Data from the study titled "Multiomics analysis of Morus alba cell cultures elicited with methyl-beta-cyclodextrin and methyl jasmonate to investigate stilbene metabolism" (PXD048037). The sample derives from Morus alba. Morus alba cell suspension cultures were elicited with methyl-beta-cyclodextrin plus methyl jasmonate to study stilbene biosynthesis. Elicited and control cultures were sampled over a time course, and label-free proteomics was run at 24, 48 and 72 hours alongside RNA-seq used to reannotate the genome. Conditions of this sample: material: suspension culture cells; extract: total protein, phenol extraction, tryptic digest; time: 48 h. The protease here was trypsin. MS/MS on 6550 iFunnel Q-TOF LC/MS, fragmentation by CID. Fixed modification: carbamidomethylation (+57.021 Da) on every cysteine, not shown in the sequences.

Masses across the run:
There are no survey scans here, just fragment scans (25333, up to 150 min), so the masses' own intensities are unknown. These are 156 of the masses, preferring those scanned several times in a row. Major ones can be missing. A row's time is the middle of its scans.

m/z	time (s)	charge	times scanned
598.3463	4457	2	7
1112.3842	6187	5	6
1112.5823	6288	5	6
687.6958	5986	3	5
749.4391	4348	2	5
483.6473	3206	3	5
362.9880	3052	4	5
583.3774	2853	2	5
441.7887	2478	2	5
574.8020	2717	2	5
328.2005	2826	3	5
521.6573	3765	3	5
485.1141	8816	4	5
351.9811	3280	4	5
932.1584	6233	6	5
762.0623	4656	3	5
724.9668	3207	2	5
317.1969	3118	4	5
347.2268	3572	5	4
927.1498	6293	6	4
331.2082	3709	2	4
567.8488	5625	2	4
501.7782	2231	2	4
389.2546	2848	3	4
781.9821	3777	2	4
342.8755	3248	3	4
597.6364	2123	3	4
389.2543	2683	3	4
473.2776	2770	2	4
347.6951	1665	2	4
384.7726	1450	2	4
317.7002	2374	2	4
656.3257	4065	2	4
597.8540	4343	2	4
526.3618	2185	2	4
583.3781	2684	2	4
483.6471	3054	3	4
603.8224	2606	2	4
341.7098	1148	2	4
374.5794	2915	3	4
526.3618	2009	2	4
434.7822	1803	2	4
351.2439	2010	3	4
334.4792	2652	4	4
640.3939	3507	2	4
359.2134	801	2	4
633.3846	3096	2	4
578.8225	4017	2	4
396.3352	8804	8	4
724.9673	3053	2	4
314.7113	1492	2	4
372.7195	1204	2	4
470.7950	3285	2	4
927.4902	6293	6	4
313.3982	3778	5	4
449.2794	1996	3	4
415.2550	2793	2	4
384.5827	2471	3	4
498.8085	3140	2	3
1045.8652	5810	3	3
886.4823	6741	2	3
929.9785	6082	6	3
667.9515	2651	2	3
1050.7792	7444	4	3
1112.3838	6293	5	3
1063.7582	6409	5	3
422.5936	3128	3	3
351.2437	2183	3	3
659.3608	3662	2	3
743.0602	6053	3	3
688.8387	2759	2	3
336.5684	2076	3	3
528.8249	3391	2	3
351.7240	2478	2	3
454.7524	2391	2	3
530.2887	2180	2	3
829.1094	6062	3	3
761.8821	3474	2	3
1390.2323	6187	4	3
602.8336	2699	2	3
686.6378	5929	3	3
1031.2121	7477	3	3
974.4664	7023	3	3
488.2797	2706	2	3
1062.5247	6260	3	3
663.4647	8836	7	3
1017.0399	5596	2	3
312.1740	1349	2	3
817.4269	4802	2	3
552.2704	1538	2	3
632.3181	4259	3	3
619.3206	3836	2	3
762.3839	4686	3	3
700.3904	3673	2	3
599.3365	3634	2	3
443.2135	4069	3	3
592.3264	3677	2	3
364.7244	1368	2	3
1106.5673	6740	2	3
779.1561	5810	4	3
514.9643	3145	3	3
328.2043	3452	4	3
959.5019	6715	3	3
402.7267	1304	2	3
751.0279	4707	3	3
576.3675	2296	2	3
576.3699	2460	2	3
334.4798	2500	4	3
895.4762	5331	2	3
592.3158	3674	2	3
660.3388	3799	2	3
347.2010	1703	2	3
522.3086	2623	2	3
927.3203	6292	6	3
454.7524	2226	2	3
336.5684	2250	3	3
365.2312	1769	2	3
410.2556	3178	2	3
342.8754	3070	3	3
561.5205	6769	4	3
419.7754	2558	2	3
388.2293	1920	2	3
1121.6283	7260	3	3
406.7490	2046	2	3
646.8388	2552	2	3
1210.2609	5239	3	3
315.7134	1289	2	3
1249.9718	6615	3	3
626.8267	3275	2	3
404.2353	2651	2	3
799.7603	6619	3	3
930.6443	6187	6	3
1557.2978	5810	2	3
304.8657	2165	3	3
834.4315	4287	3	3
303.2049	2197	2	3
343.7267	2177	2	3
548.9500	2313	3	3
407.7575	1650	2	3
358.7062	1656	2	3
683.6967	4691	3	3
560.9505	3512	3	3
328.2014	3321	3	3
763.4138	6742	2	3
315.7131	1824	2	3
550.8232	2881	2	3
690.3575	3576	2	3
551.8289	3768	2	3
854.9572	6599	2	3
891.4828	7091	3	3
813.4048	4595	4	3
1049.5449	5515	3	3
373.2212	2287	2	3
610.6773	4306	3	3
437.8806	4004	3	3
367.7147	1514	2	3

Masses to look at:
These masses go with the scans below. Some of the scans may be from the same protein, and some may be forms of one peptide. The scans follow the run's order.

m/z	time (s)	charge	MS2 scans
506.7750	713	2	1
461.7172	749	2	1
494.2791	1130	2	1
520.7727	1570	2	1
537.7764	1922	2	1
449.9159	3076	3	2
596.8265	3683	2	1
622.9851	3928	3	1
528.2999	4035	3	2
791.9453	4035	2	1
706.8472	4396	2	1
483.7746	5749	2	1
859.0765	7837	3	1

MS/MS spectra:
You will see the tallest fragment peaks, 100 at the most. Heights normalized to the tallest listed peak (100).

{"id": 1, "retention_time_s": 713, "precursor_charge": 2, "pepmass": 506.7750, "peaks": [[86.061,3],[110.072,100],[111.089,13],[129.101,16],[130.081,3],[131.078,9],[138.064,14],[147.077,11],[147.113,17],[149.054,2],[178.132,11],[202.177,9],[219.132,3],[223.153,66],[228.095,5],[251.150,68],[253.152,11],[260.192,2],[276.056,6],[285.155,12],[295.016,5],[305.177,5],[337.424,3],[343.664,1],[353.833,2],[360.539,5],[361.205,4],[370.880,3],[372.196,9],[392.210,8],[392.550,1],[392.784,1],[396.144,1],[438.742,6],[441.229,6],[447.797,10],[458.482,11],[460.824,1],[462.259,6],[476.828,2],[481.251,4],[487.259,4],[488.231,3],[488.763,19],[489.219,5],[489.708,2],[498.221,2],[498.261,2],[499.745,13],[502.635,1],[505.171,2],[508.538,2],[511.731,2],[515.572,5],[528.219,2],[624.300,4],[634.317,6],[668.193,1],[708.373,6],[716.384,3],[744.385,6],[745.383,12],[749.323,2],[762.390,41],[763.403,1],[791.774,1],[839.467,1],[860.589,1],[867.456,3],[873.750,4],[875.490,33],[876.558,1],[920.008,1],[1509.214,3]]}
Matched peaks:
m/z 147.113: y1
m/z 305.177: y3
m/z 392.210: y4
m/z 253.152: y5^2
m/z 762.390: y7
m/z 875.490: y8
m/z 251.150: b2
m/z 708.373: b6
m/z 129.101: y1-H2O
m/z 744.385: y7-H2O
m/z 745.383: y7-NH3
m/z 361.205: b3-H2O
m/z 223.153: a2
m/z 498.261: precursor-NH3^2
m/z 110.072: immonium H
Candidates:
* HIQELSGTK | confident
Protein: phosphopyruvate hydratase (L484_004312, W9SEQ1, Morus notabilis)

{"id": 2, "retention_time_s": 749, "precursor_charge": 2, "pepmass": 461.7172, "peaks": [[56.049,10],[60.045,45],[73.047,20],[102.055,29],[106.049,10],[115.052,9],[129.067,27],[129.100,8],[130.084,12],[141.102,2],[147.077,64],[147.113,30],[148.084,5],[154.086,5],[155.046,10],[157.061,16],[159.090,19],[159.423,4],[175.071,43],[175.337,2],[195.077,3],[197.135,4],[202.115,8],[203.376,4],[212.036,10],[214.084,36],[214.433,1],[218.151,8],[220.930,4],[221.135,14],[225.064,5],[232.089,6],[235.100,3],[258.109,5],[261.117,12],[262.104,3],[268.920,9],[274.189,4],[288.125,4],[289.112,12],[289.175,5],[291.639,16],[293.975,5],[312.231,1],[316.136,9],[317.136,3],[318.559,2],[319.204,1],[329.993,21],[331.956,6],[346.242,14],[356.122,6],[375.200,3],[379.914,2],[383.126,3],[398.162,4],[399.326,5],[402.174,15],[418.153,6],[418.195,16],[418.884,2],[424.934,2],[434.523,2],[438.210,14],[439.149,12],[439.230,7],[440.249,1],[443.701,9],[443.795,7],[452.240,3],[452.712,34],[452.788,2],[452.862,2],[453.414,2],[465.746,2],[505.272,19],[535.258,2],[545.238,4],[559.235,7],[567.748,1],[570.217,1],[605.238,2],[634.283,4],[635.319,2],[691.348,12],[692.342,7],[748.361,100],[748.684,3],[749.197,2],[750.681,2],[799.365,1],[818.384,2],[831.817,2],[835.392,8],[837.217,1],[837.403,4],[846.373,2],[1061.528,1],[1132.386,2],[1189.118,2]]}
Matched peaks:
m/z 147.113: y1
m/z 218.151: y2
m/z 319.204: y3
m/z 505.272: y4
m/z 691.348: y6
m/z 748.361: y7
m/z 835.392: y8
m/z 418.195: y8^2
m/z 175.071: b2
m/z 232.089: b3
m/z 289.112: b4
m/z 418.153: b5
m/z 130.084: y1-NH3
m/z 818.384: y8-NH3
m/z 157.061: b2-H2O
m/z 214.084: b3-H2O
m/z 60.045: a1
m/z 147.077: a2
m/z 261.117: a4
m/z 452.712: precursor-H2O^2
m/z 115.052: int. GG
m/z 102.055: immonium E
m/z 159.090: immonium W
Candidates:
* SSGGEWTAK | confident
Protein: 60S acidic ribosomal protein P3-2 (L484_009210, W9SDZ4, Morus notabilis)

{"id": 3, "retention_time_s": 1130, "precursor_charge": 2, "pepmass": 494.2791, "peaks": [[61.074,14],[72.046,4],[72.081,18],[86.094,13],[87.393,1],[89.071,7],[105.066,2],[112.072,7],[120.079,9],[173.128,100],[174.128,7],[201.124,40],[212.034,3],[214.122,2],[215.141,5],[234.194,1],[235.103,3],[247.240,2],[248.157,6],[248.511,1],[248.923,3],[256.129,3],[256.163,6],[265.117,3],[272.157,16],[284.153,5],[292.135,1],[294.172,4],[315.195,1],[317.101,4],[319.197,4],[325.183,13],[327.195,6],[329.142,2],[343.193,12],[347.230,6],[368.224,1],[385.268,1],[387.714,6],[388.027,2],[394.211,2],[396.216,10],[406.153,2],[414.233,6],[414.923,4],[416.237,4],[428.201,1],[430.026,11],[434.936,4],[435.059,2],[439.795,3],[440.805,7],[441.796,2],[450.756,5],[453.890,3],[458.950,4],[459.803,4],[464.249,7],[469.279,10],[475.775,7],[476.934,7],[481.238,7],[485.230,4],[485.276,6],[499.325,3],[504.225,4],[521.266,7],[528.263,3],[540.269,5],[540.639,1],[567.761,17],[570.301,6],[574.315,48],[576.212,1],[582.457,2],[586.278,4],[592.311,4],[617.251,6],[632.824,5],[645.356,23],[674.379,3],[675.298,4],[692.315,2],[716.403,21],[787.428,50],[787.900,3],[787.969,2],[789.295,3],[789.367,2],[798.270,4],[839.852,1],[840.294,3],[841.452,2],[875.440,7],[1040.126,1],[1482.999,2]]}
Matched peaks:
m/z 248.157: y2
m/z 319.197: y3
m/z 574.315: y6
m/z 645.356: y7
m/z 716.403: y8
m/z 787.428: y9
m/z 450.756: y10^2
m/z 201.124: b2
m/z 272.157: b3
m/z 343.193: b4
m/z 414.233: b5
m/z 841.452: b10
m/z 325.183: b4-H2O
m/z 173.128: a2
m/z 485.276: precursor-H2O^2
m/z 256.129: int. APS
m/z 256.163: int. IAA
m/z 86.094: immonium L/I
Candidates:
* SIAAAPSAATK | confident
Protein: phosphopyruvate hydratase (L484_004312, W9SEQ1, Morus notabilis)

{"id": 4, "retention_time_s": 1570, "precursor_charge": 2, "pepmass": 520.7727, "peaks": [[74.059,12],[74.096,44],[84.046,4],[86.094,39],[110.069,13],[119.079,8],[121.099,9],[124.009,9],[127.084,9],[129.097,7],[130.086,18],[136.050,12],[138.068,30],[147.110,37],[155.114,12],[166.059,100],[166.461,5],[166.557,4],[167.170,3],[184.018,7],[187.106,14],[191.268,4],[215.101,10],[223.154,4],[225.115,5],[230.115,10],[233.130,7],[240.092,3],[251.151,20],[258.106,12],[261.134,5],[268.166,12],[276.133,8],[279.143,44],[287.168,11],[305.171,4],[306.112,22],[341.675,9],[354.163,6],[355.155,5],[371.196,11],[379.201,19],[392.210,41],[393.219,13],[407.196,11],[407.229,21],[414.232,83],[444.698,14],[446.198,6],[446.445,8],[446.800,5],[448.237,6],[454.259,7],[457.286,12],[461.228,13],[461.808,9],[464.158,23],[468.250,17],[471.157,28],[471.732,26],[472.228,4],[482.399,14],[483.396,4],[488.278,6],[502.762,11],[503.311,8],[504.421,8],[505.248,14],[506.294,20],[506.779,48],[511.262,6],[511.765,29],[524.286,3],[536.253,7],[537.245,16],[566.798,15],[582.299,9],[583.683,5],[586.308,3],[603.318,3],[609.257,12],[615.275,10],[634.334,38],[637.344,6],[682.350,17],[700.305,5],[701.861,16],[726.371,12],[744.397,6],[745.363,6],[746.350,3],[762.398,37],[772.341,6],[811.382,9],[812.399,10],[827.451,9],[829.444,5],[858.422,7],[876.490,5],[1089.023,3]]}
Against scan 1, this peptide measures about 28.00 Da heavier. Recurring here: scan 1's y1, y4 and y7. Shifted by that mass: scan 1's b2 to 279.143.
Matched peaks:
m/z 147.110: y1
m/z 392.210: y4
m/z 634.334: y6
m/z 762.398: y7
m/z 166.059: b1
m/z 279.143: b2
m/z 407.196: b3
m/z 536.253: b4
m/z 130.086: y1-NH3
m/z 287.168: y3-H2O
m/z 488.278: y5-NH3
m/z 744.397: y7-H2O
m/z 745.363: y7-NH3
m/z 261.134: b2-H2O
m/z 138.068: a1
m/z 251.151: a2
m/z 379.201: a3
m/z 511.765: precursor-H2O^2
m/z 74.059: immonium T
m/z 86.094: immonium L/I
m/z 110.069: immonium H
Candidates:
* [Formyl]-HIQELSGTK | probable
Protein: phosphopyruvate hydratase (L484_004312, W9SEQ1, Morus notabilis)

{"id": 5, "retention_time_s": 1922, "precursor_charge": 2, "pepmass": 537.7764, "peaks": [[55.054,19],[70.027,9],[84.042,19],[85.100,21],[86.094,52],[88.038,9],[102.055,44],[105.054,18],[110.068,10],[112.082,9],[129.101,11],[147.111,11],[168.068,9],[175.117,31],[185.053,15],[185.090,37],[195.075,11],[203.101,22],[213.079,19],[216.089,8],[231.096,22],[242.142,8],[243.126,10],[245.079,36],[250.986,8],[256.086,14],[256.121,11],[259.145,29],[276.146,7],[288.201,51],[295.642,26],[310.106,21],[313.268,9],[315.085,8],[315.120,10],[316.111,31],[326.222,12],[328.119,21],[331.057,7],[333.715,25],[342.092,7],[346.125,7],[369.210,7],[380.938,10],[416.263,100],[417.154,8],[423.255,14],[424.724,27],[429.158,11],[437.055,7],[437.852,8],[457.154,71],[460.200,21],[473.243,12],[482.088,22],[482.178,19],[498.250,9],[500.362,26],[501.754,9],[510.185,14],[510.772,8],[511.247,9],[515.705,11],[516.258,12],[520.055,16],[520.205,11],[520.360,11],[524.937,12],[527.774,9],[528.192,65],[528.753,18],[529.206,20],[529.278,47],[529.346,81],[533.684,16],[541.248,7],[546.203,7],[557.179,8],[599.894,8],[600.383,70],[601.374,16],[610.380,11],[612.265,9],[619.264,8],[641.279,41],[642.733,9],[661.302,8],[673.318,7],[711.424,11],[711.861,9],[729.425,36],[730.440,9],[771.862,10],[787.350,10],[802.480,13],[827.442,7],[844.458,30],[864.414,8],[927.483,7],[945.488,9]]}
Matched peaks:
m/z 175.117: y1
m/z 288.201: y2
m/z 416.263: y3
m/z 529.346: y4
m/z 600.383: y5
m/z 729.425: y6
m/z 844.458: y7
m/z 945.488: y8
m/z 231.096: b2
m/z 346.125: b3
m/z 546.203: b5
m/z 787.350: b7
m/z 711.424: y6-H2O
m/z 827.442: y7-NH3
m/z 927.483: y8-H2O
m/z 328.119: b3-H2O
m/z 457.154: b4-H2O
m/z 528.192: b5-H2O
m/z 641.279: b6-H2O
m/z 102.055: a1
m/z 203.101: a2
m/z 245.079: int. DE
m/z 316.111: int. DEA
m/z 86.094: immonium L/I
Candidates:
* ETDEALQLR | confident
Protein: SHSP domain-containing protein (L484_001270, W9T1J8, Morus notabilis)

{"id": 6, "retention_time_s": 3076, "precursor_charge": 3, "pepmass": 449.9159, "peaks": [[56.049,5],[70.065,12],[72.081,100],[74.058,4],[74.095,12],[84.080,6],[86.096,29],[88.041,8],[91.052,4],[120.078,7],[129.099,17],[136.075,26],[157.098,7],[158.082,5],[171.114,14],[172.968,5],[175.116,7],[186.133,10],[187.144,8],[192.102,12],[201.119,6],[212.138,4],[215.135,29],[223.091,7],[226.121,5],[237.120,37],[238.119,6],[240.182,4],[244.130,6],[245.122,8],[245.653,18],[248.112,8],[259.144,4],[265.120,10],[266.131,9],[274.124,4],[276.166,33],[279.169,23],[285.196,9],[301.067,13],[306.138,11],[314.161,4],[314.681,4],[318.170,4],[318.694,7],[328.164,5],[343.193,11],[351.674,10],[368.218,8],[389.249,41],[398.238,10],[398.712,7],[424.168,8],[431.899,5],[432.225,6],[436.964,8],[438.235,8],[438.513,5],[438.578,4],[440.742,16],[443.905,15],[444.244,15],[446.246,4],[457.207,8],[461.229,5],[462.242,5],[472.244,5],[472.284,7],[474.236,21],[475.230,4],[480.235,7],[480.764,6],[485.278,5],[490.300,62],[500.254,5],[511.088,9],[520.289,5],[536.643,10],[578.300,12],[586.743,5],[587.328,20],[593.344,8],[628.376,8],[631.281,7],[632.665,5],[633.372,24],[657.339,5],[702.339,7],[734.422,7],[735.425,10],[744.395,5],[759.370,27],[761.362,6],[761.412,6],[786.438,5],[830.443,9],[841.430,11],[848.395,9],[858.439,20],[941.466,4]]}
Matched peaks:
m/z 175.116: y1
m/z 276.166: y2
m/z 389.249: y3
m/z 490.300: y4
m/z 245.653: y4^2
m/z 761.412: y7
m/z 343.193: b3
m/z 474.236: b4
m/z 587.328: b5
m/z 702.339: b6
m/z 351.674: b6^2
m/z 759.370: b7
m/z 858.439: b8
m/z 259.144: y2-NH3
m/z 472.284: y4-H2O
m/z 628.376: y6-H2O
m/z 744.395: y7-NH3
m/z 457.207: b4-NH3
m/z 941.466: b9-H2O
m/z 578.300: b11-H2O^2
m/z 830.443: a8
m/z 443.905: precursor-H2O^3
m/z 444.244: precursor-NH3^3
m/z 157.098: int. GV
m/z 72.081: immonium V
m/z 84.080: immonium K-NH3
m/z 86.096: immonium L/I
Candidates:
* KVDMLDGVTITR | confident
Protein: 60S ribosomal protein L9 (L484_000672, W9SMP3, Morus notabilis)

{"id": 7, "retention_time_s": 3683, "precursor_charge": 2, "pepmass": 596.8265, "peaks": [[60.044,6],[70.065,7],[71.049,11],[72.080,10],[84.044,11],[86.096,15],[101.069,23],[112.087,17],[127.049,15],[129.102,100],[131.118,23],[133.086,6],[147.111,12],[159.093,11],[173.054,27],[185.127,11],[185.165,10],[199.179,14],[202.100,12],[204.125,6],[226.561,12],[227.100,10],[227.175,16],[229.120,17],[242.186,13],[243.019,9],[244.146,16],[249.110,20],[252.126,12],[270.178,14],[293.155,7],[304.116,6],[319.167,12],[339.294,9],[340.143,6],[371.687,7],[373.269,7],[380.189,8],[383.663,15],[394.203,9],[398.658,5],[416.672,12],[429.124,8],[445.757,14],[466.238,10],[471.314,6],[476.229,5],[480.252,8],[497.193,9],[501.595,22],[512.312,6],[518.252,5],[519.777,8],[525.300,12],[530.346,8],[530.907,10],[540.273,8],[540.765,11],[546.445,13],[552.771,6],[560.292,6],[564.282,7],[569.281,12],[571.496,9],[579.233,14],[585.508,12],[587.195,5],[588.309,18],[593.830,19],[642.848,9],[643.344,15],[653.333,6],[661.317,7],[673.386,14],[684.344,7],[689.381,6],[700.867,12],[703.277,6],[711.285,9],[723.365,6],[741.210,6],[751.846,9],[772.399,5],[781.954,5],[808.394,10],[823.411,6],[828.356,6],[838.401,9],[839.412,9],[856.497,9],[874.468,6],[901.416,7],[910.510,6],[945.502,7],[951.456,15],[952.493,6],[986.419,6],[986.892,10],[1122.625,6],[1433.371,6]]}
Matched peaks:
m/z 319.167: y3
m/z 466.238: y4
m/z 723.365: y6
m/z 838.401: y7
m/z 951.456: y8
m/z 476.229: y8^2
m/z 540.273: y9^2
m/z 242.186: b2
m/z 874.468: b7
m/z 588.309: precursor-NH3^2
m/z 60.044: immonium S
m/z 86.096: immonium L/I
m/z 112.087: immonium R-NH3
m/z 159.093: immonium W
m/z 839.412: y7 13C
Candidates:
* LKIDAWFGSR | probable
Protein: 60S ribosomal protein L9 (L484_000672, W9SMP3, Morus notabilis)

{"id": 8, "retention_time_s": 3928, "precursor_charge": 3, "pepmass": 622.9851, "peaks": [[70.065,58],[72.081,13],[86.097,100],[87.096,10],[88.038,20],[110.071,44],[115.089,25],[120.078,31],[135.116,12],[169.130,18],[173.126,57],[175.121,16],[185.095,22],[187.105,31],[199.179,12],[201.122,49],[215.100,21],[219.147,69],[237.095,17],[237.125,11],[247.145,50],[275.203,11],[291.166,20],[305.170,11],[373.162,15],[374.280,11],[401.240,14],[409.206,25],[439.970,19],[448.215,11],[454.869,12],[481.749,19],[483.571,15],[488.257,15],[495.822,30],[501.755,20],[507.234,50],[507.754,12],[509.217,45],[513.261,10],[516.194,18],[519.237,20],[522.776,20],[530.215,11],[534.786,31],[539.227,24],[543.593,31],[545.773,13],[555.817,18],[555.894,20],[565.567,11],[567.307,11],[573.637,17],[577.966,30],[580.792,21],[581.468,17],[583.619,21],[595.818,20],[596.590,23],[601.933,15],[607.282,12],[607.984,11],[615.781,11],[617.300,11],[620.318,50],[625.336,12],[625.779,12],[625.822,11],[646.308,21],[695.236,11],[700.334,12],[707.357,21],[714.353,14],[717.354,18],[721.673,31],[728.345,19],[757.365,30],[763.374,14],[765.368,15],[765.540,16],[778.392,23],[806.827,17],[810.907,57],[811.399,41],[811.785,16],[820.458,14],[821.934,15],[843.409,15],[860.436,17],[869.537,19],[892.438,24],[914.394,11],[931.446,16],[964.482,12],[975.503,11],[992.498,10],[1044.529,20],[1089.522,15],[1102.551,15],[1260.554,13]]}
Matched peaks:
m/z 291.166: y3
m/z 507.234: y5
m/z 620.318: y6
m/z 707.357: y7
m/z 778.392: y8
m/z 892.438: y9
m/z 625.336: y12^2
m/z 810.907: y15^2
m/z 860.436: y16^2
m/z 247.145: b2
m/z 765.368: b6
m/z 975.503: b8
m/z 488.257: b8^2
m/z 580.792: b10^2
m/z 219.147: a2
m/z 617.300: precursor-NH3^3
m/z 519.237: int. YAHF
m/z 70.065: immonium P
m/z 72.081: immonium V
m/z 86.097: immonium L/I
m/z 110.071: immonium H
m/z 120.078: immonium F
Candidates:
* FVYAHFPINASITS[Formyl]GSK | possible
* FVYAHFPINASIT[Formyl]SGSK | unlikely
Localization is not certain.
Protein: 60S ribosomal protein L9 (L484_000672, W9SMP3, Morus notabilis)

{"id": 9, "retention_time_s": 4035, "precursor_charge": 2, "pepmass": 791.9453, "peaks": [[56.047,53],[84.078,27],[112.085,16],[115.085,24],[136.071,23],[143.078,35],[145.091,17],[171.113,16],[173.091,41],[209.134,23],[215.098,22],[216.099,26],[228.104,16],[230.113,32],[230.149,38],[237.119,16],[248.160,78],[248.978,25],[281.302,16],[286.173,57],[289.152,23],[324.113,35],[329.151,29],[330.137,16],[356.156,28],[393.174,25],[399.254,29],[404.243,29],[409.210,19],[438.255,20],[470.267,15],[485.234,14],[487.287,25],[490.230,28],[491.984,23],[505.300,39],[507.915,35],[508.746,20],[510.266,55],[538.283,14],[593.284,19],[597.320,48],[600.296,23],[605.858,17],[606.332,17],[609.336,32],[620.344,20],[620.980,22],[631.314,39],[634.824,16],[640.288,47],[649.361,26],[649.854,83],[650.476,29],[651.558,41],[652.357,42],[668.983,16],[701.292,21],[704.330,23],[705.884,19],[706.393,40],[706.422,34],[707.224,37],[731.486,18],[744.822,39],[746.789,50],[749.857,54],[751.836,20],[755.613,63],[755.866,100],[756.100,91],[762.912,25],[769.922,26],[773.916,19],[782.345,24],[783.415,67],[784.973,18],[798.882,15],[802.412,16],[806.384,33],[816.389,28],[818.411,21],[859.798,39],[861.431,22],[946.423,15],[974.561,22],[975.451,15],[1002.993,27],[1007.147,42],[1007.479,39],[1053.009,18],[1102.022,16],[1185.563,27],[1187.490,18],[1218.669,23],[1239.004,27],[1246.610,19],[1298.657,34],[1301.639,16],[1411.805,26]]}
Matched peaks:
m/z 248.160: y2
m/z 404.243: y4
m/z 505.300: y5
m/z 974.561: y9
m/z 649.361: y12^2
m/z 173.091: b2
m/z 286.173: b3
m/z 510.266: b5
m/z 609.336: b6
m/z 230.149: y2-H2O
m/z 487.287: y5-H2O
m/z 597.320: y11-NH3^2
m/z 1218.669: b12-H2O
m/z 783.415: precursor-NH3^2
Candidates:
* TALSHVENLITGVTK | confident
Protein: 60S ribosomal protein L9 (L484_000672, W9SMP3, Morus notabilis)

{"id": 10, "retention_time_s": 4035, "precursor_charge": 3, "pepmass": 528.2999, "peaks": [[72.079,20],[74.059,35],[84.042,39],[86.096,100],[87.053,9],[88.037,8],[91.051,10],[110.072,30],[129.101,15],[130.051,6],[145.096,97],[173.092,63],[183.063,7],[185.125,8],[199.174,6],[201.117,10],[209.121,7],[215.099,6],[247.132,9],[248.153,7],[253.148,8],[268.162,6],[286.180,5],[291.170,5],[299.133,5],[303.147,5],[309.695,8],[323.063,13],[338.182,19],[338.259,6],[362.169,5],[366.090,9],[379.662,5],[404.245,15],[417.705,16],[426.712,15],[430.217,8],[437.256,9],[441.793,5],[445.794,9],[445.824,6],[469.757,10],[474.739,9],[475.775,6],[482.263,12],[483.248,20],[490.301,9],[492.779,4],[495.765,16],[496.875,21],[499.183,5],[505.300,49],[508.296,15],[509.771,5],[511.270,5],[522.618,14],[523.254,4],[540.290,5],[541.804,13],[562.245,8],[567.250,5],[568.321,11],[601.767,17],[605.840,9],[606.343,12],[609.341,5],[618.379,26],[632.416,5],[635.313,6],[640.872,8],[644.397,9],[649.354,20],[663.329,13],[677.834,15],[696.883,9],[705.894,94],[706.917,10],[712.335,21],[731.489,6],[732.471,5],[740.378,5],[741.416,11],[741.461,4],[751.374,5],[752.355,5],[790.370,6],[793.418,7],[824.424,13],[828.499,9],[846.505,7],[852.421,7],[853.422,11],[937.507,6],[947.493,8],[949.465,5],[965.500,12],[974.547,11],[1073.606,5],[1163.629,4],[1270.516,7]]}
The same neutral mass as scan 9, at another charge and at about the same time. The peaks in common include that scan's b2, b3, b6, y4, y5, y9 and y12^2.
Matched peaks:
m/z 74.059: y1^2
m/z 404.245: y4
m/z 505.300: y5
m/z 253.148: y5^2
m/z 618.379: y6
m/z 309.695: y6^2
m/z 974.547: y9
m/z 1073.606: y10
m/z 605.840: y11^2
m/z 649.354: y12^2
m/z 705.894: y13^2
m/z 741.416: y14^2
m/z 173.092: b2
m/z 286.180: b3
m/z 609.341: b6
m/z 852.421: b8
m/z 426.712: b8^2
m/z 965.500: b9
m/z 483.248: b9^2
m/z 129.101: y1-H2O
m/z 696.883: y13-H2O^2
m/z 268.162: b3-H2O
m/z 417.705: b8-H2O^2
m/z 947.493: b9-H2O
m/z 474.739: b9-NH3^2
m/z 145.096: a2
m/z 824.424: a8
m/z 937.507: a9
m/z 522.618: precursor-NH3^3
m/z 338.182: int. LSH
m/z 72.079: immonium V
m/z 86.096: immonium L/I
m/z 110.072: immonium H
m/z 606.343: y11^2 13C
Candidates:
* TALSHVENLITGVTK | confident
Protein: 60S ribosomal protein L9 (L484_000672, W9SMP3, Morus notabilis)

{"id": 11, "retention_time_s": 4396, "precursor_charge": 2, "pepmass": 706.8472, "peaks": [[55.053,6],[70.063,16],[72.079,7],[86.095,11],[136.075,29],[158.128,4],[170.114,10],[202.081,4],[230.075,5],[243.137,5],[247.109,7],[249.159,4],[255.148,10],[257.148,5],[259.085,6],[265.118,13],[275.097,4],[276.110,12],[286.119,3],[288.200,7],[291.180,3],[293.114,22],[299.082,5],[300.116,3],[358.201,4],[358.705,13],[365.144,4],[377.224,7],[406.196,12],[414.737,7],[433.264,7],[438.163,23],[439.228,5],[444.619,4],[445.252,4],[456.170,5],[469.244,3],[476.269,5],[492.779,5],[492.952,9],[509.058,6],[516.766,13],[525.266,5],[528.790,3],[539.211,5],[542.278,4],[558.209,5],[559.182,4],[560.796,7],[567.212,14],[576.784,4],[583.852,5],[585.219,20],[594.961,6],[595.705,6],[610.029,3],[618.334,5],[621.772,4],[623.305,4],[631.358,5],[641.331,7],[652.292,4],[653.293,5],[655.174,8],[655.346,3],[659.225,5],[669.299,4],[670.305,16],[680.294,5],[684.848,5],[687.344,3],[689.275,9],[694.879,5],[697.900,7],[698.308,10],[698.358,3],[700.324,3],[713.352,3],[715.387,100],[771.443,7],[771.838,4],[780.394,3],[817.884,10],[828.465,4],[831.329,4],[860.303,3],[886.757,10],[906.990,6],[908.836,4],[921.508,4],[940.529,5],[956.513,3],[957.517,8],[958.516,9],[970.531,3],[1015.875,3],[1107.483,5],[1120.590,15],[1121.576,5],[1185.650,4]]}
Matched peaks:
m/z 288.200: y2
m/z 618.334: y5
m/z 715.387: y6
m/z 358.201: y6^2
m/z 828.465: y7
m/z 414.737: y7^2
m/z 957.517: y8
m/z 1120.590: y9
m/z 560.796: y9^2
m/z 293.114: b2
m/z 456.170: b3
m/z 585.219: b4
m/z 698.308: b5
m/z 698.358: y6-NH3
m/z 438.163: b3-H2O
m/z 567.212: b4-H2O
m/z 680.294: b5-H2O
m/z 1107.483: b9-H2O
m/z 265.118: a2
m/z 670.305: a5
m/z 406.196: int. YEI
m/z 70.063: immonium P
m/z 86.095: immonium L/I
m/z 136.075: immonium Y
m/z 958.516: y8 13C
Candidates:
* EYYEIPWGSLR | confident
Protein: Apoptosis-inducing factor-A-like protein (L484_012596, W9QTD4, Morus notabilis)

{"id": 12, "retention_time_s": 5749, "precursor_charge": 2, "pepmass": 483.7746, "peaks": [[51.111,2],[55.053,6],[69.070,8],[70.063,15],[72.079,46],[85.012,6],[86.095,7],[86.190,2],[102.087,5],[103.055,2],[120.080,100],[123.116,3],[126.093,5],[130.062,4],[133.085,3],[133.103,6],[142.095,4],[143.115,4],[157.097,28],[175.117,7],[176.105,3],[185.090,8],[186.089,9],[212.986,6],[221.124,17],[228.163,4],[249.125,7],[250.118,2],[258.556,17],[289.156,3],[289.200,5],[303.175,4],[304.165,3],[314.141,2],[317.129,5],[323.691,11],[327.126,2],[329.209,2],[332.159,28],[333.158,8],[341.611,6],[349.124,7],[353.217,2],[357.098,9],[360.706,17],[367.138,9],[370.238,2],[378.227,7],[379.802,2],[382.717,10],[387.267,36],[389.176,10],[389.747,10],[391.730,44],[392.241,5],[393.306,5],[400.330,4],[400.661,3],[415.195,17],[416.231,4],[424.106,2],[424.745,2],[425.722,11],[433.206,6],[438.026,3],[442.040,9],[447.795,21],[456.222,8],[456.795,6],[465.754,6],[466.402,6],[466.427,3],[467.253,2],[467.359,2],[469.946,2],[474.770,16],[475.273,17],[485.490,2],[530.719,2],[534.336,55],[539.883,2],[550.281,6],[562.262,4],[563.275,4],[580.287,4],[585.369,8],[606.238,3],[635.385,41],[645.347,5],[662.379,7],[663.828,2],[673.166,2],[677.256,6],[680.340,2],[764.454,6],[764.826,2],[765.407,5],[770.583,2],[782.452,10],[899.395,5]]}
Matched peaks:
m/z 175.117: y1
m/z 387.267: y3
m/z 534.336: y4
m/z 635.385: y5
m/z 782.452: y6
m/z 391.730: y6^2
m/z 185.090: b2
m/z 332.159: b3
m/z 433.206: b4
m/z 370.238: y3-NH3
m/z 415.195: b4-H2O
m/z 562.262: b5-H2O
m/z 157.097: a2
m/z 304.165: a3
m/z 474.770: precursor-H2O^2
m/z 72.079: immonium V
m/z 86.095: immonium L/I
m/z 120.080: immonium F
m/z 475.273: precursor-H2O^2 13C
Candidates:
* [Formyl]-GVFTFVLR | probable
Protein: 60S acidic ribosomal protein P3-2 (L484_009210, W9SDZ4, Morus notabilis)

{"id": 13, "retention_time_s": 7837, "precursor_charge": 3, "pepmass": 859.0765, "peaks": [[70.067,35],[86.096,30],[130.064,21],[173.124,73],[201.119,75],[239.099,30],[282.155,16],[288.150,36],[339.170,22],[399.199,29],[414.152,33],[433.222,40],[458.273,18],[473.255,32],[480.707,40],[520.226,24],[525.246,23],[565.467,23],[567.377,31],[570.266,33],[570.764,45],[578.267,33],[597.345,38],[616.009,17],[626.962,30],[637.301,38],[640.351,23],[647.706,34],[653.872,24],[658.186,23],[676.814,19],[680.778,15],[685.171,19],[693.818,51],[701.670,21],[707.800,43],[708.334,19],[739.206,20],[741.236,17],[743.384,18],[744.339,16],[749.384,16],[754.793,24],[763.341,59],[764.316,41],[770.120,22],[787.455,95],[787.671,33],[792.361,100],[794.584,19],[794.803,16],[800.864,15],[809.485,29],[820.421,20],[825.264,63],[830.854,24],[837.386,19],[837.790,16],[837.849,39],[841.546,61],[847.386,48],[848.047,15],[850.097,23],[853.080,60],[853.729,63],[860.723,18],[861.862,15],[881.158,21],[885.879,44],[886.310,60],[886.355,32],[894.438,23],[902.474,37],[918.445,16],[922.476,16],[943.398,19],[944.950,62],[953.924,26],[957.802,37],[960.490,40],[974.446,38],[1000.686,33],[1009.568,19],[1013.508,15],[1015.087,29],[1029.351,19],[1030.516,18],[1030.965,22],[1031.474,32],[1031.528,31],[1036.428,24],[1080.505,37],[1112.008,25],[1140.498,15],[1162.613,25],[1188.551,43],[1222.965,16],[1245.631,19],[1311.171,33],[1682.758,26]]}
Matched peaks:
m/z 787.455: y7
m/z 1030.516: y9
m/z 974.446: y16^2
m/z 1030.965: y17^2
m/z 1080.505: y18^2
m/z 288.150: b3
m/z 1013.508: y9-NH3
m/z 853.080: precursor-H2O^3
m/z 70.067: immonium P
m/z 86.096: immonium L/I
m/z 1031.474: y17^2 13C
Candidates:
* SLSQVLNLMDQFMENPFLSAPR with a potassium ion in place of a proton (+37.956 Da) (unlocalised) | unlikely
Protein: SHSP domain-containing protein (L484_001270, W9T1J8, Morus notabilis), if the peptide is right

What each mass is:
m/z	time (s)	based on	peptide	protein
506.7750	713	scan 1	HIQELSGTK	phosphopyruvate hydratase (W9SEQ1)
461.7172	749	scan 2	SSGGEWTAK	60S acidic ribosomal protein P3-2 (W9SDZ4)
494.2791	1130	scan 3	SIAAAPSAATK	phosphopyruvate hydratase (W9SEQ1)
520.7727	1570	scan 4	[Formyl]-HIQELSGTK	phosphopyruvate hydratase (W9SEQ1)
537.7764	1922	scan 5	ETDEALQLR	SHSP domain-containing protein (W9T1J8)
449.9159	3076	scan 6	KVDMLDGVTITR	60S ribosomal protein L9 (W9SMP3)
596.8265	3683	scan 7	LKIDAWFGSR	60S ribosomal protein L9 (W9SMP3)
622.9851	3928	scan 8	FVYAHFPINASITS[Formyl]GSK (site uncertain)	60S ribosomal protein L9 (W9SMP3)
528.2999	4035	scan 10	TALSHVENLITGVTK	60S ribosomal protein L9 (W9SMP3)
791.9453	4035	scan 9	TALSHVENLITGVTK	60S ribosomal protein L9 (W9SMP3)
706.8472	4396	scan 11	EYYEIPWGSLR	Apoptosis-inducing factor-A-like protein (W9QTD4)
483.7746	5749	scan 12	[Formyl]-GVFTFVLR	60S acidic ribosomal protein P3-2 (W9SDZ4)
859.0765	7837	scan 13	SLSQVLNLMDQFMENPFLSAPR, carrying a potassium ion in place of a proton (+37.956 Da) at an undetermined site (only a guess)	SHSP domain-containing protein (W9T1J8), if the peptide is right

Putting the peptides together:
- Scans 1, 3 and 4: 2 peptides of phosphopyruvate hydratase (L484_004312, W9SEQ1, Morus notabilis). These scans cover residues 50-60 and 194-202 of its 538 residues.
- Scans 2 and 12: 2 peptides of 60S acidic ribosomal protein P3-2 (L484_009210, W9SDZ4, Morus notabilis). These scans cover residues 2-18 of its 121 residues.
- Scans 6, 7, 8, 9 and 10: 4 peptides of 60S ribosomal protein L9 (L484_000672, W9SMP3, Morus notabilis). These scans cover residues 58-67, 75-89, 97-113 and 128-139 of its 194 residues.